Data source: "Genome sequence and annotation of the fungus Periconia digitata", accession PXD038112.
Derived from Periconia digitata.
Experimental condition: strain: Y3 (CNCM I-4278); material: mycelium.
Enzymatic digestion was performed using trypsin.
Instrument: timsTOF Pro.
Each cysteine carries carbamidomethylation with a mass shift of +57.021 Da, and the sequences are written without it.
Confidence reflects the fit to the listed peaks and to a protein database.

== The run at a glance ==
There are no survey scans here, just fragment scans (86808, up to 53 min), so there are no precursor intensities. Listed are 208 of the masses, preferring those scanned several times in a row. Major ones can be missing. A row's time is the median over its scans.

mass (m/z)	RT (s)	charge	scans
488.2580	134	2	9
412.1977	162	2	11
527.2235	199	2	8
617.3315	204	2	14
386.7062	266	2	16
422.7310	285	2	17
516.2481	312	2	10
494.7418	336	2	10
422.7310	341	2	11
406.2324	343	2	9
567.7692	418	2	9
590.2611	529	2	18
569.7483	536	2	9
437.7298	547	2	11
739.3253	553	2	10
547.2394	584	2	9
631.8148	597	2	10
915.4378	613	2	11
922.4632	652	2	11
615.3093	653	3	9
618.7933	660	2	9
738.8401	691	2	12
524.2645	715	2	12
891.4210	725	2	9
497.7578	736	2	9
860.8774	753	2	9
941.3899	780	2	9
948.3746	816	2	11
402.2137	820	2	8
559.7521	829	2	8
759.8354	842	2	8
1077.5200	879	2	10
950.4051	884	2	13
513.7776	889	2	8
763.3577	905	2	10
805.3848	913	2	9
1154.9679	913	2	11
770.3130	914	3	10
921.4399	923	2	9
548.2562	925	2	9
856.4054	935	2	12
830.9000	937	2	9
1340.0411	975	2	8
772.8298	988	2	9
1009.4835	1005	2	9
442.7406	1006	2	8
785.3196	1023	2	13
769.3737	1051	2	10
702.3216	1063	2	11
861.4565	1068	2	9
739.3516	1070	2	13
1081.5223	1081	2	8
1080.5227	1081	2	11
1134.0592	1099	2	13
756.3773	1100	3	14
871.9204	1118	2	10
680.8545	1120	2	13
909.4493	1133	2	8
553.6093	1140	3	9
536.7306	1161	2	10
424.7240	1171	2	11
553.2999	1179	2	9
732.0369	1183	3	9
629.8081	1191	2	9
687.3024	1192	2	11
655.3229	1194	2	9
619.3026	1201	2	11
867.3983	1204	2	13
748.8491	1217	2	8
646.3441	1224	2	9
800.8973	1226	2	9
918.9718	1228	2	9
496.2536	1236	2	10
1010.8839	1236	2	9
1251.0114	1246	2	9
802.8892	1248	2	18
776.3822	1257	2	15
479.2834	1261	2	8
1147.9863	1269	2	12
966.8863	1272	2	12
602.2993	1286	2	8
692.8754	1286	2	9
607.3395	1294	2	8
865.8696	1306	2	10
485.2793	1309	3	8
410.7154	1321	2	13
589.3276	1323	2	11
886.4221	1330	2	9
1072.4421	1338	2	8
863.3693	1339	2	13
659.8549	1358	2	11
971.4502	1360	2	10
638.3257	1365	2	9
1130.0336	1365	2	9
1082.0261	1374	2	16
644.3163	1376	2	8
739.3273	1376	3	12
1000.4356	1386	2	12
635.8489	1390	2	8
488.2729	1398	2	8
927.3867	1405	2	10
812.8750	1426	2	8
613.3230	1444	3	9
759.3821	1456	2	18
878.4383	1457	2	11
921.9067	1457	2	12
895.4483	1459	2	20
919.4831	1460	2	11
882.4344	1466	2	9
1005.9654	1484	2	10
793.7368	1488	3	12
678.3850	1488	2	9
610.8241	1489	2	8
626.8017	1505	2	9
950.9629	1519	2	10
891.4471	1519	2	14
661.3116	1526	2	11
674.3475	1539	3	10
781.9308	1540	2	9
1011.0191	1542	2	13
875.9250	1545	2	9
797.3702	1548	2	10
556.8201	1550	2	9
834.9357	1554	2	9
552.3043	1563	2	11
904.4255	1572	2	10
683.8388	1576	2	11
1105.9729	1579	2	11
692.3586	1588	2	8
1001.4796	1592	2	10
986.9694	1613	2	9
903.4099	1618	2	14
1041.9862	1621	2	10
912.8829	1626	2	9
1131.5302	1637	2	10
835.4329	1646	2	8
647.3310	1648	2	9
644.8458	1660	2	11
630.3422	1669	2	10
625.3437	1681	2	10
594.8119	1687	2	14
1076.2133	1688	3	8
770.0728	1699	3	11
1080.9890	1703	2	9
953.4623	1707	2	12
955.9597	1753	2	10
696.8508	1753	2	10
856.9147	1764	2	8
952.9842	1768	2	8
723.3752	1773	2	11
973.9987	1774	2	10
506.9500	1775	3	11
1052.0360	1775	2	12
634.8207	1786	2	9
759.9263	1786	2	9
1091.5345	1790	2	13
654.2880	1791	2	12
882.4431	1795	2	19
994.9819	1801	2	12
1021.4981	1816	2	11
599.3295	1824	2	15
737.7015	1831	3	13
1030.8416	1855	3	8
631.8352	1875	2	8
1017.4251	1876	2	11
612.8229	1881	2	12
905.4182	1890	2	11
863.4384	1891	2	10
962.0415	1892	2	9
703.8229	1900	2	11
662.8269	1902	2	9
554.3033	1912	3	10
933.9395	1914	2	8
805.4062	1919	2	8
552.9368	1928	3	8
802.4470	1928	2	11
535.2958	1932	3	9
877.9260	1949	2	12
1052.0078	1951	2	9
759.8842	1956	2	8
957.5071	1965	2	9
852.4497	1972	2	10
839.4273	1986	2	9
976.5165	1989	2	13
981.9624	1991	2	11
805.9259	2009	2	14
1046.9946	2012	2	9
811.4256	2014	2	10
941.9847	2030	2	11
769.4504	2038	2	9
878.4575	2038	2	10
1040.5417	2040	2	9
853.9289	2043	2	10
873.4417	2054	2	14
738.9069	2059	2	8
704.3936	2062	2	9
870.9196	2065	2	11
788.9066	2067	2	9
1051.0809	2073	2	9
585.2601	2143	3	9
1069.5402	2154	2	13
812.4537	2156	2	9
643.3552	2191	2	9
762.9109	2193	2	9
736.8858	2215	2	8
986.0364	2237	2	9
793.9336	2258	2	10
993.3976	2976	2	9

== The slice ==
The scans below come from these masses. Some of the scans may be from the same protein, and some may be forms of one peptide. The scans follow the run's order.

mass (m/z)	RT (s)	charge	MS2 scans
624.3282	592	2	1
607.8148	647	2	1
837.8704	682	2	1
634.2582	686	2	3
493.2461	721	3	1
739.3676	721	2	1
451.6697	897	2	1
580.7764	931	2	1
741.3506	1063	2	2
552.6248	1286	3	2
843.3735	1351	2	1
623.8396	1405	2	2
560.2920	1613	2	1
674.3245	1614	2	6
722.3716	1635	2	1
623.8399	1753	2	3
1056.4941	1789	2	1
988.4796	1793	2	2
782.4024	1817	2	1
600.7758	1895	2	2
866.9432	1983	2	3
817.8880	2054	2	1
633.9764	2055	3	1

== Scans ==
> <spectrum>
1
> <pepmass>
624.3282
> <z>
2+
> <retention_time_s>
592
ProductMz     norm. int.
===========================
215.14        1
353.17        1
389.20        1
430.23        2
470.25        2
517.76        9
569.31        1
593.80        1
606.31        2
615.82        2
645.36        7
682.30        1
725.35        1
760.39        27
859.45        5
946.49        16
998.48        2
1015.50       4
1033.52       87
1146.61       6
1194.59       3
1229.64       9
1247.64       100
Assignment: TISSVDEVNKR [99%]
From: Actin-like ATPase domain-containing protein (PDIGIT_LOCUS13122, A0A9W4US38)
Annotated peaks:
y5: 645.36
y6: 760.39
y7: 859.45
y7++: 430.23
y8: 946.49
y9: 1033.52
y10: 1146.61
b2: 215.14
b4: 389.20
y9-H2O: 1015.50
b5-H2O: 470.25
precursor-NH3++: 615.82

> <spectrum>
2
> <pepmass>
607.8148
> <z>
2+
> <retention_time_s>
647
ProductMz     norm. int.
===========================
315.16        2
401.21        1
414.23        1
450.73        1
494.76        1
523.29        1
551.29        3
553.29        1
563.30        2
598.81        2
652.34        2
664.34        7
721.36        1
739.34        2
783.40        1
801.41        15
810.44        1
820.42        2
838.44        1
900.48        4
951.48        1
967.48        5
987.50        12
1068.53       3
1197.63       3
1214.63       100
Assignment: GGISVHTSVETK [99%]
From: Rhodopsin domain-containing protein (PDIGIT_LOCUS3271, A0A9W4U5I7)
Annotated peaks:
y5: 563.30
y6: 664.34
y7: 801.41
y7++: 401.21
y8: 900.48
y8++: 450.73
y9: 987.50
b4: 315.16
b5: 414.23
b6: 551.29
b7: 652.34
b9: 838.44
b10: 967.48
b11: 1068.53
y7-H2O: 783.40
b8-H2O: 721.36
b9-H2O: 820.42
a6: 523.29
a9: 810.44
precursor-H2O++: 598.81
precursor: 1214.63

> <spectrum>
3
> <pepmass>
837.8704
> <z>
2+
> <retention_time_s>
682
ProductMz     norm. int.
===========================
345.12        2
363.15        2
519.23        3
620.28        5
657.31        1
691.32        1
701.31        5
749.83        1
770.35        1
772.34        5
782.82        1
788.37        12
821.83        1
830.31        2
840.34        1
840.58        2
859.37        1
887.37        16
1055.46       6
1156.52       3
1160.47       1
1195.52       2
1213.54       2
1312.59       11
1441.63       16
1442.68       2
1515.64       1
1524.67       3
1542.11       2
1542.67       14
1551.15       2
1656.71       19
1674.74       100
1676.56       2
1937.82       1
Assignment: KGEEAGEGEPATGVETN [99%]
From: Actin-like ATPase domain-containing protein (PDIGIT_LOCUS13122, A0A9W4US38)
Annotated peaks:
y3: 363.15
y5: 519.23
y6: 620.28
y7: 691.32
y8: 788.37
b7: 701.31
b9: 887.37
b11: 1055.46
b12: 1156.52
b13: 1213.54
b14: 1312.59
b15: 1441.63
b16: 1542.67
b13-H2O: 1195.52
b16-H2O: 1524.67
a9: 859.37
precursor: 1674.74

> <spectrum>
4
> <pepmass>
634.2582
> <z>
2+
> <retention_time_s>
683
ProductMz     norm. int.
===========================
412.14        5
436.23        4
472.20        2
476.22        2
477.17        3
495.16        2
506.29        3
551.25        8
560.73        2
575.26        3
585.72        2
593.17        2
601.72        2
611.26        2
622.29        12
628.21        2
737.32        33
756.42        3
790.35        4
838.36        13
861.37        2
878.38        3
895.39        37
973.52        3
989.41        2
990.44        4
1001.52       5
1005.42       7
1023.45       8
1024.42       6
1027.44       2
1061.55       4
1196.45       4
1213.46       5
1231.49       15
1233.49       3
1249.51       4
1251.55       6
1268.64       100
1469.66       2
Assignment: EDQGTDADNFR [99%]
From: Urease (PDIGIT_LOCUS12424, A0A9W4UR52)
Annotated peaks:
y3: 436.23
y4: 551.25
y5: 622.29
y6: 737.32
y7: 838.36
y8: 895.39
y9: 1023.45
y9-H2O: 1005.42
y10-H2O++: 560.73
b4-H2O: 412.14

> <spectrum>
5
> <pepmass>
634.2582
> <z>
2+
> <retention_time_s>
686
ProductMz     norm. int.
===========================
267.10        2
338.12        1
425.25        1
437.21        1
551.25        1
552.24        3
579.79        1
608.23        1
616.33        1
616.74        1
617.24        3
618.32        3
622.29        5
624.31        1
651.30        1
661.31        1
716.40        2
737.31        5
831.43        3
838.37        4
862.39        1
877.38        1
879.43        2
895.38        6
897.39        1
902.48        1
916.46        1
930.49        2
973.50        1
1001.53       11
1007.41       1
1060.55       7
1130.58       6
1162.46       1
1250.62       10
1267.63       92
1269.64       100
The same precursor as scan 4 and at about the same time. The peaks in common include scan 4's y5, y6, y7 and y8.
Assignment: EDQGTDADNFR [90%]
From: Urease (PDIGIT_LOCUS12424, A0A9W4UR52)
Annotated peaks:
y5: 622.29
y6: 737.31
y7: 838.37
y8: 895.38
y8-H2O: 877.38

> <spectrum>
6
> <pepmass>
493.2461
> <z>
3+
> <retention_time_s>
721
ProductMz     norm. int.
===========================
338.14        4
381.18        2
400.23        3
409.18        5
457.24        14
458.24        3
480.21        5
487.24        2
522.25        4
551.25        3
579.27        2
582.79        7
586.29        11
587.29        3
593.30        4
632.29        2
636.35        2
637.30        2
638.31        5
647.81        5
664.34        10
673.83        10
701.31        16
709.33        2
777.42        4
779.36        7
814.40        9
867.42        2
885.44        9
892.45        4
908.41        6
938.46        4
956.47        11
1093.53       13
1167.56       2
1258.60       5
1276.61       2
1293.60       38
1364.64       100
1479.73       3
Assignment: LAEAHAALDEGPQR [99%]
From: Actin-like ATPase domain-containing protein (PDIGIT_LOCUS13122, A0A9W4US38)
Annotated peaks:
y3: 400.23
y4: 457.24
y5: 586.29
y6: 701.31
y7: 814.40
y8: 885.44
y9: 956.47
y10: 1093.53
y11++: 582.79
y12: 1293.60
y13: 1364.64
b6: 593.30
b7: 664.34
b8: 777.42
b9: 892.45
y8-H2O: 867.42
y9-H2O: 938.46
y12-H2O++: 638.31
y13-H2O++: 673.83
b12-H2O++: 579.27
precursor-H2O+++: 487.24
internal-AEAH: 409.18

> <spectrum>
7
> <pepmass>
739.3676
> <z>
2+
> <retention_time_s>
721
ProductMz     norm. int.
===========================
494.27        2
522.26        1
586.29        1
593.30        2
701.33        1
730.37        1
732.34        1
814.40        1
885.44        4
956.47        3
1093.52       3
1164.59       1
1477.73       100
Same neutral mass as scan 6, in a different charge state and at about the same time. The peaks in common include that scan's b6, y5, y7, y8, y9 and y10.
Assignment: LAEAHAALDEGPQR [99%]
From: Actin-like ATPase domain-containing protein (PDIGIT_LOCUS13122, A0A9W4US38)
Annotated peaks:
y5: 586.29
y6: 701.33
y7: 814.40
y8: 885.44
y9: 956.47
y10: 1093.52
y11: 1164.59
b5: 522.26
b6: 593.30
a5: 494.27
precursor-H2O++: 730.37
precursor: 1477.73

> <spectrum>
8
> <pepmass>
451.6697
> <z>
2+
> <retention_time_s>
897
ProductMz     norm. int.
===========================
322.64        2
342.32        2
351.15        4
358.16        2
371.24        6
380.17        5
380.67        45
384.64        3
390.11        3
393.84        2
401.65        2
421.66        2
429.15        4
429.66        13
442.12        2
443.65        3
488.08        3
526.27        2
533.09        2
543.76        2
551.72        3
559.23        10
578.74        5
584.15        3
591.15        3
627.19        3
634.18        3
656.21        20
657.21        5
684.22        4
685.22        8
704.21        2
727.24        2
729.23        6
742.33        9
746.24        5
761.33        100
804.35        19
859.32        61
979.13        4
Assignment: unidentified

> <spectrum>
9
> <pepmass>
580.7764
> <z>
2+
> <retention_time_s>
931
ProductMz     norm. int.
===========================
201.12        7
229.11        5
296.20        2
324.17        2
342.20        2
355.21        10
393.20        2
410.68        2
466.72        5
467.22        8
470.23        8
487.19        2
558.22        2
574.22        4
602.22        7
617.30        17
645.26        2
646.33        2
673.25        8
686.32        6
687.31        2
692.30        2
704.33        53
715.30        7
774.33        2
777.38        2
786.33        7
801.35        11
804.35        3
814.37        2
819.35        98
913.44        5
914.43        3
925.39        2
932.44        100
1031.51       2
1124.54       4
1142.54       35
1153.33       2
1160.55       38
Assignment: EVIDSFDHAK [99%]
From: Oxysterol-binding protein (PDIGIT_LOCUS13591, A0A9W4XTT7)
Annotated peaks:
y4: 470.23
y5: 617.30
y6: 704.33
y7: 819.35
y8: 932.44
y8++: 466.72
y9: 1031.51
b3: 342.20
y6-H2O: 686.32
y7-H2O: 801.35
y8-H2O: 914.43
b8-H2O: 925.39
a2: 201.12
precursor: 1160.55
internal-SFDH: 487.19

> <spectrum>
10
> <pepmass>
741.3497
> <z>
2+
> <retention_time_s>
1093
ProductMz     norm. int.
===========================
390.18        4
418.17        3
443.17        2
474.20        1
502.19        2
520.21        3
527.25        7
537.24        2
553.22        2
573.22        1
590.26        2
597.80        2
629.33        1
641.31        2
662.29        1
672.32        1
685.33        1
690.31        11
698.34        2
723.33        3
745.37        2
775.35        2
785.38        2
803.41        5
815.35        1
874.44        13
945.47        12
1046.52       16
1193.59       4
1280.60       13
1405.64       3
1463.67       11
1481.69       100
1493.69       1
Assignment: SNSFTAALYHQDK [99%]
From: Oxysterol-binding protein (PDIGIT_LOCUS13591, A0A9W4XTT7)
Annotated peaks:
y4: 527.25
y5: 690.31
y6: 803.41
y7: 874.44
y8: 945.47
y9: 1046.52
y10: 1193.59
b5: 537.24
y5-H2O: 672.32
y6-H2O: 785.38
b4-H2O: 418.17
b5-NH3: 520.21
b6-H2O: 590.26
b8-NH3: 775.35
precursor: 1481.69

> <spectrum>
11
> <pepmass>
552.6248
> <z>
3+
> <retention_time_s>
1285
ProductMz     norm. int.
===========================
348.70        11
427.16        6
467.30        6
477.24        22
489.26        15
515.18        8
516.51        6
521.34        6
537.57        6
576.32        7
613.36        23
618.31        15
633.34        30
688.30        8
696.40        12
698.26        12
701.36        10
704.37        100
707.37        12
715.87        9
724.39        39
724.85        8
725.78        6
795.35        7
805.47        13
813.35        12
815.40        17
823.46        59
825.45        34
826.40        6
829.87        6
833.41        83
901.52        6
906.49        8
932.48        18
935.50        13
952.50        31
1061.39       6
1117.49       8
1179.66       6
Assignment: KPLQEQVEAGVCGLK [99%]
From: Urease (PDIGIT_LOCUS12424, A0A9W4UR52)
Annotated peaks:
y4: 477.24
y5: 576.32
y6: 633.34
y7: 704.37
y8: 833.41
y9: 932.48
y13++: 715.87
b4: 467.30
b6: 724.39
b7: 823.46
b8: 952.50
y8-H2O: 815.40
b6-NH3: 707.37
a6: 696.40

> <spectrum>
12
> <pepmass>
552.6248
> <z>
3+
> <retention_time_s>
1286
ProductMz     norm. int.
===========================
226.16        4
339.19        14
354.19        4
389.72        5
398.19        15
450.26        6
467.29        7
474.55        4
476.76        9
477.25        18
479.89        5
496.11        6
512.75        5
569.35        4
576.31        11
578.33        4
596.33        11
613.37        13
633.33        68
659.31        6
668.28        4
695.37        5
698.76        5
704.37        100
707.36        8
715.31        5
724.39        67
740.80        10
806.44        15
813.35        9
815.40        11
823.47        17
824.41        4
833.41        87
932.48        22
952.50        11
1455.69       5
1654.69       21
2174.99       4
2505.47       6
The same precursor as scan 11 and at about the same time. Shared peaks include that scan's b7, b8, y4, y5, y6, y7, y8 and y9.
Assignment: KPLQEQVEAGVCGLK [99%]
From: Urease (PDIGIT_LOCUS12424, A0A9W4UR52)
Annotated peaks:
y4: 477.25
y5: 576.31
y6: 633.33
y7: 704.37
y8: 833.41
y9: 932.48
b2: 226.16
b4: 467.29
b5: 596.33
b6: 724.39
b7: 823.47
b8: 952.50
b8++: 476.76
y8-H2O: 815.40
b4-NH3: 450.26
b5-H2O: 578.33
b6-NH3: 707.36
b6-NH3++: 354.19
b7-NH3: 806.44
internal-PLQEQV: 695.37

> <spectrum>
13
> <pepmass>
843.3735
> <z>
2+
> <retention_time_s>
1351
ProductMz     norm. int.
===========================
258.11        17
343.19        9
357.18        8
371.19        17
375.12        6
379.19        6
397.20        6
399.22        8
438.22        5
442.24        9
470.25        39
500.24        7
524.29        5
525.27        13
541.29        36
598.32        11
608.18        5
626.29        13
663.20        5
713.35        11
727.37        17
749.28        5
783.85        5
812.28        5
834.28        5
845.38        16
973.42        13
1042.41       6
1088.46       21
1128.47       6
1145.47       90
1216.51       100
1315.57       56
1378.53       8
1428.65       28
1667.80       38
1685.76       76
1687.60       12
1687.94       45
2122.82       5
Assignment: ADAIVAGDMDTTSYQK [99%]
From: Oxysterol-binding protein (PDIGIT_LOCUS13591, A0A9W4XTT7)
Annotated peaks:
y4: 525.27
y6: 727.37
y8: 973.42
y9: 1088.46
y10: 1145.47
y11: 1216.51
y12: 1315.57
y13: 1428.65
b3: 258.11
b4: 371.19
b5: 470.25
b6: 541.29
b7: 598.32
b8: 713.35
y10-NH3: 1128.47
precursor: 1685.76
internal-DAIV: 399.22

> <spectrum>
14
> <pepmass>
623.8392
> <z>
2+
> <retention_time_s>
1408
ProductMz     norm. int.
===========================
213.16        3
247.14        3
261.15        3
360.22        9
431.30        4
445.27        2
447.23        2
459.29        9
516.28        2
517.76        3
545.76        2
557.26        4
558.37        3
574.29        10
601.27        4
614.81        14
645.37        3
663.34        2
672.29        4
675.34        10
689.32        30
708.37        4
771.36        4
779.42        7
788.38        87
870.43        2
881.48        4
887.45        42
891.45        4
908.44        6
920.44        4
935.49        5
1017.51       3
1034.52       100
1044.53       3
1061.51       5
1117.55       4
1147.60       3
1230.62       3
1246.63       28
Assignment: VIFVVDQGQNK [99%]
From: Actin-like ATPase domain-containing protein (PDIGIT_LOCUS13122, A0A9W4US38)
Annotated peaks:
y2: 261.15
y5: 574.29
y6: 689.32
y7: 788.38
y8: 887.45
y9: 1034.52
y9++: 517.76
y10: 1147.60
b2: 213.16
b3: 360.22
b4: 459.29
b5: 558.37
y5-NH3: 557.26
y6-NH3: 672.29
y7-NH3: 771.36
y8-NH3: 870.43
y9-NH3: 1017.51
a4: 431.30

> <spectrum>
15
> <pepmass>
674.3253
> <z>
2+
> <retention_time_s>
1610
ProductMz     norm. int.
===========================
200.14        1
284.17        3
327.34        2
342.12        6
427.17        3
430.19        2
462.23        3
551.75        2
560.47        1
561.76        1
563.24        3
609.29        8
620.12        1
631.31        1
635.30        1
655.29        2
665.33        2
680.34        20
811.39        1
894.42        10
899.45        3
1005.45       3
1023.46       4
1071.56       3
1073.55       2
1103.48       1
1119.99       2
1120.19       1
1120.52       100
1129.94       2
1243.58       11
Assignment: NIPEDVAFAESR [99%]
From: Urease (PDIGIT_LOCUS12424, A0A9W4UR52)
Annotated peaks:
y4: 462.23
y5: 609.29
y6: 680.34
y8: 894.42
y9: 1023.46
y10: 1120.52
y9-H2O: 1005.45
y10-NH3: 1103.48
y10-H2O++: 551.75
a2: 200.14
precursor-H2O++: 665.33

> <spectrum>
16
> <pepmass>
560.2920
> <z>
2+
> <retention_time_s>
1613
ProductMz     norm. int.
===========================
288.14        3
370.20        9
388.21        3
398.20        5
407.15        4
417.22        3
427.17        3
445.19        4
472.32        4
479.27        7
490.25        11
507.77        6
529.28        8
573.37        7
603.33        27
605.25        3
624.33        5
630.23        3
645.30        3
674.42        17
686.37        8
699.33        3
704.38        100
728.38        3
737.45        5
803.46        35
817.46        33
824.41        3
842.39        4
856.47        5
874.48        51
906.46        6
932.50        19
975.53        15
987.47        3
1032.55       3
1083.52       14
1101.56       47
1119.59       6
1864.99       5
Assignment: SGTGITLDDLK [99%]
From: Uncharacterized protein (PDIGIT_LOCUS4567, A0A9W4U883)
Annotated peaks:
y4: 490.25
y5: 603.33
y6: 704.38
y7: 817.46
y8: 874.48
y9: 975.53
y10: 1032.55
y6-H2O: 686.37
y8-H2O: 856.47
y9-H2O++: 479.27
y10-H2O++: 507.77
b5-H2O: 398.20
b9-H2O: 842.39
precursor: 1119.59
internal-TLDD: 445.19

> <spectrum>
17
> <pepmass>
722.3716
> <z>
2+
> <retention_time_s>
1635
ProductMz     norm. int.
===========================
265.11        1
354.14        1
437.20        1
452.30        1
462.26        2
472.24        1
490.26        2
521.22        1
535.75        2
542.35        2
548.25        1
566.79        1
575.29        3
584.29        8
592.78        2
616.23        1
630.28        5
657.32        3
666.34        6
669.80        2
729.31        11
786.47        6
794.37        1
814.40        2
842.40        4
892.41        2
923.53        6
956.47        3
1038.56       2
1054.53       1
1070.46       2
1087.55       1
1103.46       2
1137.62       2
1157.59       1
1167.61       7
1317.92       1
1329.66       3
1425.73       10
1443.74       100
Assignment: LYEDHALLDNLK [99%]
From: Actin-like ATPase domain-containing protein (PDIGIT_LOCUS13122, A0A9W4US38)
Annotated peaks:
y7: 786.47
y8: 923.53
y8++: 462.26
y9: 1038.56
y10: 1167.61
y10++: 584.29
b4: 521.22
b6: 729.31
b7: 842.40
b9++: 535.75
b10++: 592.78
y4-NH3: 472.24
y10-H2O++: 575.29
y11-NH3++: 657.32
a7: 814.40
precursor: 1443.74

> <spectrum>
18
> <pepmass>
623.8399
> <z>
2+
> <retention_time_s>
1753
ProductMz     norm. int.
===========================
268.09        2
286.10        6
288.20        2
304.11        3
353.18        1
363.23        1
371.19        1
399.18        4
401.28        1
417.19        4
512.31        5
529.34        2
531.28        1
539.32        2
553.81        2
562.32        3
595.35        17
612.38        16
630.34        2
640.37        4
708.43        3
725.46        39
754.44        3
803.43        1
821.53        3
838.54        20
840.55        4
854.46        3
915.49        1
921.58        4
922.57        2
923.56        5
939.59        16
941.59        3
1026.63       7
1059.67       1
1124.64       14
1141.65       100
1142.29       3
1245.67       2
Assignment: unknown

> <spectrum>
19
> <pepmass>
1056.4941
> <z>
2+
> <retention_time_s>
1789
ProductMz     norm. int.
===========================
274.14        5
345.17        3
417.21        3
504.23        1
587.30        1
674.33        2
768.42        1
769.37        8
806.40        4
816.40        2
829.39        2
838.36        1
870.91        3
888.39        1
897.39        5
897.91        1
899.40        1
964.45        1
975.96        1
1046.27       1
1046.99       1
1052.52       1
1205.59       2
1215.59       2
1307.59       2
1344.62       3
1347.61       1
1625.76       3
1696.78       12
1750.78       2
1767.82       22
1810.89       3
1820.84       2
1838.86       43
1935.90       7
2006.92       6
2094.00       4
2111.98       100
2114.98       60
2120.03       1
Assignment: SPYHPDVTPPIYEEAAAPAS [90%]
From: Oxysterol-binding protein (PDIGIT_LOCUS13591, A0A9W4XTT7)
Annotated peaks:
y3: 274.14
y4: 345.17
y12: 1215.59
y18++: 964.45
b14: 1625.76
b15: 1696.78
b16: 1767.82
b17: 1838.86
b18: 1935.90
b19: 2006.92
b17-H2O: 1820.84
precursor: 2111.98

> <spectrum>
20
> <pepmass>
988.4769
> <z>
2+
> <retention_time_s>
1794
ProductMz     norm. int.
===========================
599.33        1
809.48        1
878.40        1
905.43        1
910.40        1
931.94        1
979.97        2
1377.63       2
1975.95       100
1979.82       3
Assignment: TPLTVSPIEQQDDFETR [60%] / something else [40%]
From: Oxysterol-binding protein (PDIGIT_LOCUS13591, A0A9W4XTT7), if the peptide is right
Annotated peaks:
y7: 910.40
y11: 1377.63
b6: 599.33
b8: 809.48
precursor-NH3++: 979.97

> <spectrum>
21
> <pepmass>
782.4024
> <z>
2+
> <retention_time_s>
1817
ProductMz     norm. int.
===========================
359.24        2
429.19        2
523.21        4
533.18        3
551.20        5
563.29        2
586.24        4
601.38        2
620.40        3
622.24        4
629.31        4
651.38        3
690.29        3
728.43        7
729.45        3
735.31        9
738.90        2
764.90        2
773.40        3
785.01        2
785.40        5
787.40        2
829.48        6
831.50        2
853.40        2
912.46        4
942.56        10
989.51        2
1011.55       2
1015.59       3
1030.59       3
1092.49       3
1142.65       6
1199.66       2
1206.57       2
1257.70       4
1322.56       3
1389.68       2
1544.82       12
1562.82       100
Assignment: SGYGGEALTQQLLAR [99%]
From: Actin-like ATPase domain-containing protein (PDIGIT_LOCUS13122, A0A9W4US38)
Annotated peaks:
y3: 359.24
y6: 728.43
y7: 829.48
y8: 942.56
y10: 1142.65
y11: 1199.66
b6: 551.20
b7: 622.24
b8: 735.31
b11: 1092.49
b14: 1389.68
a6: 523.21
precursor-H2O++: 773.40

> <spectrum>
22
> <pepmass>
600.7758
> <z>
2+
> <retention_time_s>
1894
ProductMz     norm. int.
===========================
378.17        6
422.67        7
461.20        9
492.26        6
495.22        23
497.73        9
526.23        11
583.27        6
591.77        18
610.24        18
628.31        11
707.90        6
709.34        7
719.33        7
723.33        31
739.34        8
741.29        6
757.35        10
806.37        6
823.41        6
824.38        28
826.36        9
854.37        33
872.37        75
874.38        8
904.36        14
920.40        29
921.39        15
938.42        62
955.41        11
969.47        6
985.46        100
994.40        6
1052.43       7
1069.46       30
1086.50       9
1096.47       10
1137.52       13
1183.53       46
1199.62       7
Assignment: NTLDEHLDML [99%]
From: Urease (PDIGIT_LOCUS12424, A0A9W4UR52)
Annotated peaks:
y3: 378.17
y5: 628.31
y6: 757.35
y7: 872.37
y8: 985.46
y9: 1086.50
b7: 823.41
b8: 938.42
b9: 1069.46
y6-H2O: 739.34
y7-H2O: 854.37
b7-NH3: 806.37
b8-H2O: 920.40
b8-NH3: 921.39
b8-NH3++: 461.20
b9-NH3: 1052.43
b9-H2O++: 526.23
precursor-H2O++: 591.77
internal-LDEH: 495.22

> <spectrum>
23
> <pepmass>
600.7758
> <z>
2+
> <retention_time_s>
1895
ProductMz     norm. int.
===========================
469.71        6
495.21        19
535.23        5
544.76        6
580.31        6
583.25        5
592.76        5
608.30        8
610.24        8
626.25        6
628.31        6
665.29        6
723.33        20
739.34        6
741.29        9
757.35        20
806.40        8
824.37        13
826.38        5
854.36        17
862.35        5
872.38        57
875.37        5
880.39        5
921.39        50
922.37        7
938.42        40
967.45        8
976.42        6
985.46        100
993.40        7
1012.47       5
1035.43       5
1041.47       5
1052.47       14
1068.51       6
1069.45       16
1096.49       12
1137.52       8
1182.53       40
The same precursor as scan 22 and at about the same time. Recurring here: scan 22's b8, b9, y5, y6, y7 and y8.
Assignment: NTLDEHLDML [99%]
From: Urease (PDIGIT_LOCUS12424, A0A9W4UR52)
Annotated peaks:
y5: 628.31
y6: 757.35
y7: 872.38
y8: 985.46
b8: 938.42
b8++: 469.71
b9: 1069.45
b9++: 535.23
y6-H2O: 739.34
y7-H2O: 854.36
y8-H2O: 967.45
y9-H2O: 1068.51
b8-NH3: 921.39
internal-LDEH: 495.21

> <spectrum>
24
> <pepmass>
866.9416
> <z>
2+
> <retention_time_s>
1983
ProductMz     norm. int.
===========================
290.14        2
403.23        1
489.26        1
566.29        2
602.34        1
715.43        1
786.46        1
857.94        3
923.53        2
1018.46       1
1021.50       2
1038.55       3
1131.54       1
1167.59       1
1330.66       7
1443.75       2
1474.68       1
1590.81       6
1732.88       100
Compared with scan 17, the neutral mass is about 289.14 Da heavier. The peaks in common include scan 17's y7, y8, y9 and y10. Shifted by that mass: that scan's b6 to 1018.46 (b9 here), b7 to 1131.54 (b10 here).
Assignment: AAFLYEDHALLDNLK [99%]
From: Actin-like ATPase domain-containing protein (PDIGIT_LOCUS13122, A0A9W4US38)
Annotated peaks:
y4: 489.26
y5: 602.34
y6: 715.43
y7: 786.46
y8: 923.53
y9: 1038.55
y10: 1167.59
y11: 1330.66
y12: 1443.75
y13: 1590.81
b3: 290.14
b4: 403.23
b5: 566.29
b9: 1018.46
b10: 1131.54
y9-NH3: 1021.50
precursor-H2O++: 857.94
precursor: 1732.88

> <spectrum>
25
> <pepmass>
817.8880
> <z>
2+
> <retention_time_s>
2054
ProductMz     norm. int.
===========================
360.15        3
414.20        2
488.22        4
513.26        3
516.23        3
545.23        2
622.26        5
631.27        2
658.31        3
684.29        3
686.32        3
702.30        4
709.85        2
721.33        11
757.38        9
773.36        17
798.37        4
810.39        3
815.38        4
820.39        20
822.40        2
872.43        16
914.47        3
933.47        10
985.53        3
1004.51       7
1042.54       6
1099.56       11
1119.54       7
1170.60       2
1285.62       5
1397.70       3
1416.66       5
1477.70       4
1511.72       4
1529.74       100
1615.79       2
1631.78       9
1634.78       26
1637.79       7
Assignment: SELWDAIVVCGNGSK [99%]
From: Actin-like ATPase domain-containing protein (PDIGIT_LOCUS13122, A0A9W4US38)
Annotated peaks:
y6: 622.26
y7: 721.33
y8: 820.39
y9: 933.47
y10: 1004.51
y11: 1119.54
y13++: 709.85
b4: 516.23
b5: 631.27
b6: 702.30
b7: 815.38
b8: 914.47
y14-H2O: 1529.74
b6-H2O: 684.29
precursor: 1634.78

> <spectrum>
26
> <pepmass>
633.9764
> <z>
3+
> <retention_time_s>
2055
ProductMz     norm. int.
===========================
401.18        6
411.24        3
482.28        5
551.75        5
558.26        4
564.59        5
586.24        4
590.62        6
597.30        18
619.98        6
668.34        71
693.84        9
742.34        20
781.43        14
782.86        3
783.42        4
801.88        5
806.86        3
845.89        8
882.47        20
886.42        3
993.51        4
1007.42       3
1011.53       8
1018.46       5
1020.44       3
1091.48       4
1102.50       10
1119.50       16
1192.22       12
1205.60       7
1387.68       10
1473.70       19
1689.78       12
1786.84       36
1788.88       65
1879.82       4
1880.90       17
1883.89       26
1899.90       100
Assignment: LPSESPMFETIADAVHR [99%]
From: Actin-like ATPase domain-containing protein (PDIGIT_LOCUS13122, A0A9W4US38)
Annotated peaks:
y3: 411.24
y4: 482.28
y5: 597.30
y6: 668.34
y7: 781.43
y8: 882.47
y9: 1011.53
y12++: 693.84
y13: 1473.70
y14++: 801.88
y15: 1689.78
y16: 1786.84
b7: 742.34
b9: 1018.46
b10: 1119.50
y9-H2O: 993.51

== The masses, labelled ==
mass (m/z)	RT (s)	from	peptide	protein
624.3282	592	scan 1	TISSVDEVNKR	Actin-like ATPase domain-containing protein (A0A9W4US38)
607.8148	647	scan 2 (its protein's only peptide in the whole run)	GGISVHTSVETK	Rhodopsin domain-containing protein (A0A9W4U5I7) (rests on one peptide)
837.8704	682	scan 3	KGEEAGEGEPATGVETN	Actin-like ATPase domain-containing protein (A0A9W4US38)
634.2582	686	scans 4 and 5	EDQGTDADNFR	Urease (A0A9W4UR52)
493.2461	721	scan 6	LAEAHAALDEGPQR	Actin-like ATPase domain-containing protein (A0A9W4US38)
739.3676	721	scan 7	LAEAHAALDEGPQR	Actin-like ATPase domain-containing protein (A0A9W4US38)
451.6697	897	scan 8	unassigned	-
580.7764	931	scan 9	EVIDSFDHAK	Oxysterol-binding protein (A0A9W4XTT7)
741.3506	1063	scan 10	SNSFTAALYHQDK	Oxysterol-binding protein (A0A9W4XTT7)
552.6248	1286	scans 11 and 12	KPLQEQVEAGVCGLK	Urease (A0A9W4UR52)
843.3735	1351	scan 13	ADAIVAGDMDTTSYQK	Oxysterol-binding protein (A0A9W4XTT7)
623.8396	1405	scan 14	VIFVVDQGQNK	Actin-like ATPase domain-containing protein (A0A9W4US38)
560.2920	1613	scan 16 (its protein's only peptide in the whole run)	SGTGITLDDLK	Uncharacterized protein (A0A9W4U883) (rests on one peptide)
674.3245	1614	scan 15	NIPEDVAFAESR	Urease (A0A9W4UR52)
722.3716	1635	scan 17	LYEDHALLDNLK	Actin-like ATPase domain-containing protein (A0A9W4US38)
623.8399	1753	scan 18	unassigned	-
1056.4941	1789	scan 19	SPYHPDVTPPIYEEAAAPAS	Oxysterol-binding protein (A0A9W4XTT7)
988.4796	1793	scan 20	TPLTVSPIEQQDDFETR (uncertain)	Oxysterol-binding protein (A0A9W4XTT7), if the peptide is right
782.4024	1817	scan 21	SGYGGEALTQQLLAR	Actin-like ATPase domain-containing protein (A0A9W4US38)
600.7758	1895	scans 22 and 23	NTLDEHLDML	Urease (A0A9W4UR52)
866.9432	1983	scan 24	AAFLYEDHALLDNLK	Actin-like ATPase domain-containing protein (A0A9W4US38)
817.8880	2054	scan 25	SELWDAIVVCGNGSK	Actin-like ATPase domain-containing protein (A0A9W4US38)
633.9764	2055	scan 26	LPSESPMFETIADAVHR	Actin-like ATPase domain-containing protein (A0A9W4US38)

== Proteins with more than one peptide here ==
- Scans 1, 3, 6, 7, 14, 17, 21, 24, 25 and 26: 9 peptides of Actin-like ATPase domain-containing protein (PDIGIT_LOCUS13122, A0A9W4US38). These scans cover residues 211-225, 368-382, 391-421, 448-490 and 631-641 of its 662 residues.
- Scans 4, 5, 11, 12, 15, 22 and 23: 4 peptides of Urease (PDIGIT_LOCUS12424, A0A9W4UR52). These scans cover residues 50-64, 154-163, 172-183 and 237-247 of its 412 residues.
- Scans 9, 10, 13 and 19: 4 peptides of Oxysterol-binding protein (PDIGIT_LOCUS13591, A0A9W4XTT7). These scans cover residues 232-244, 269-278, 305-320 and 387-406 of its 406 residues. Scan 20 may belong here too.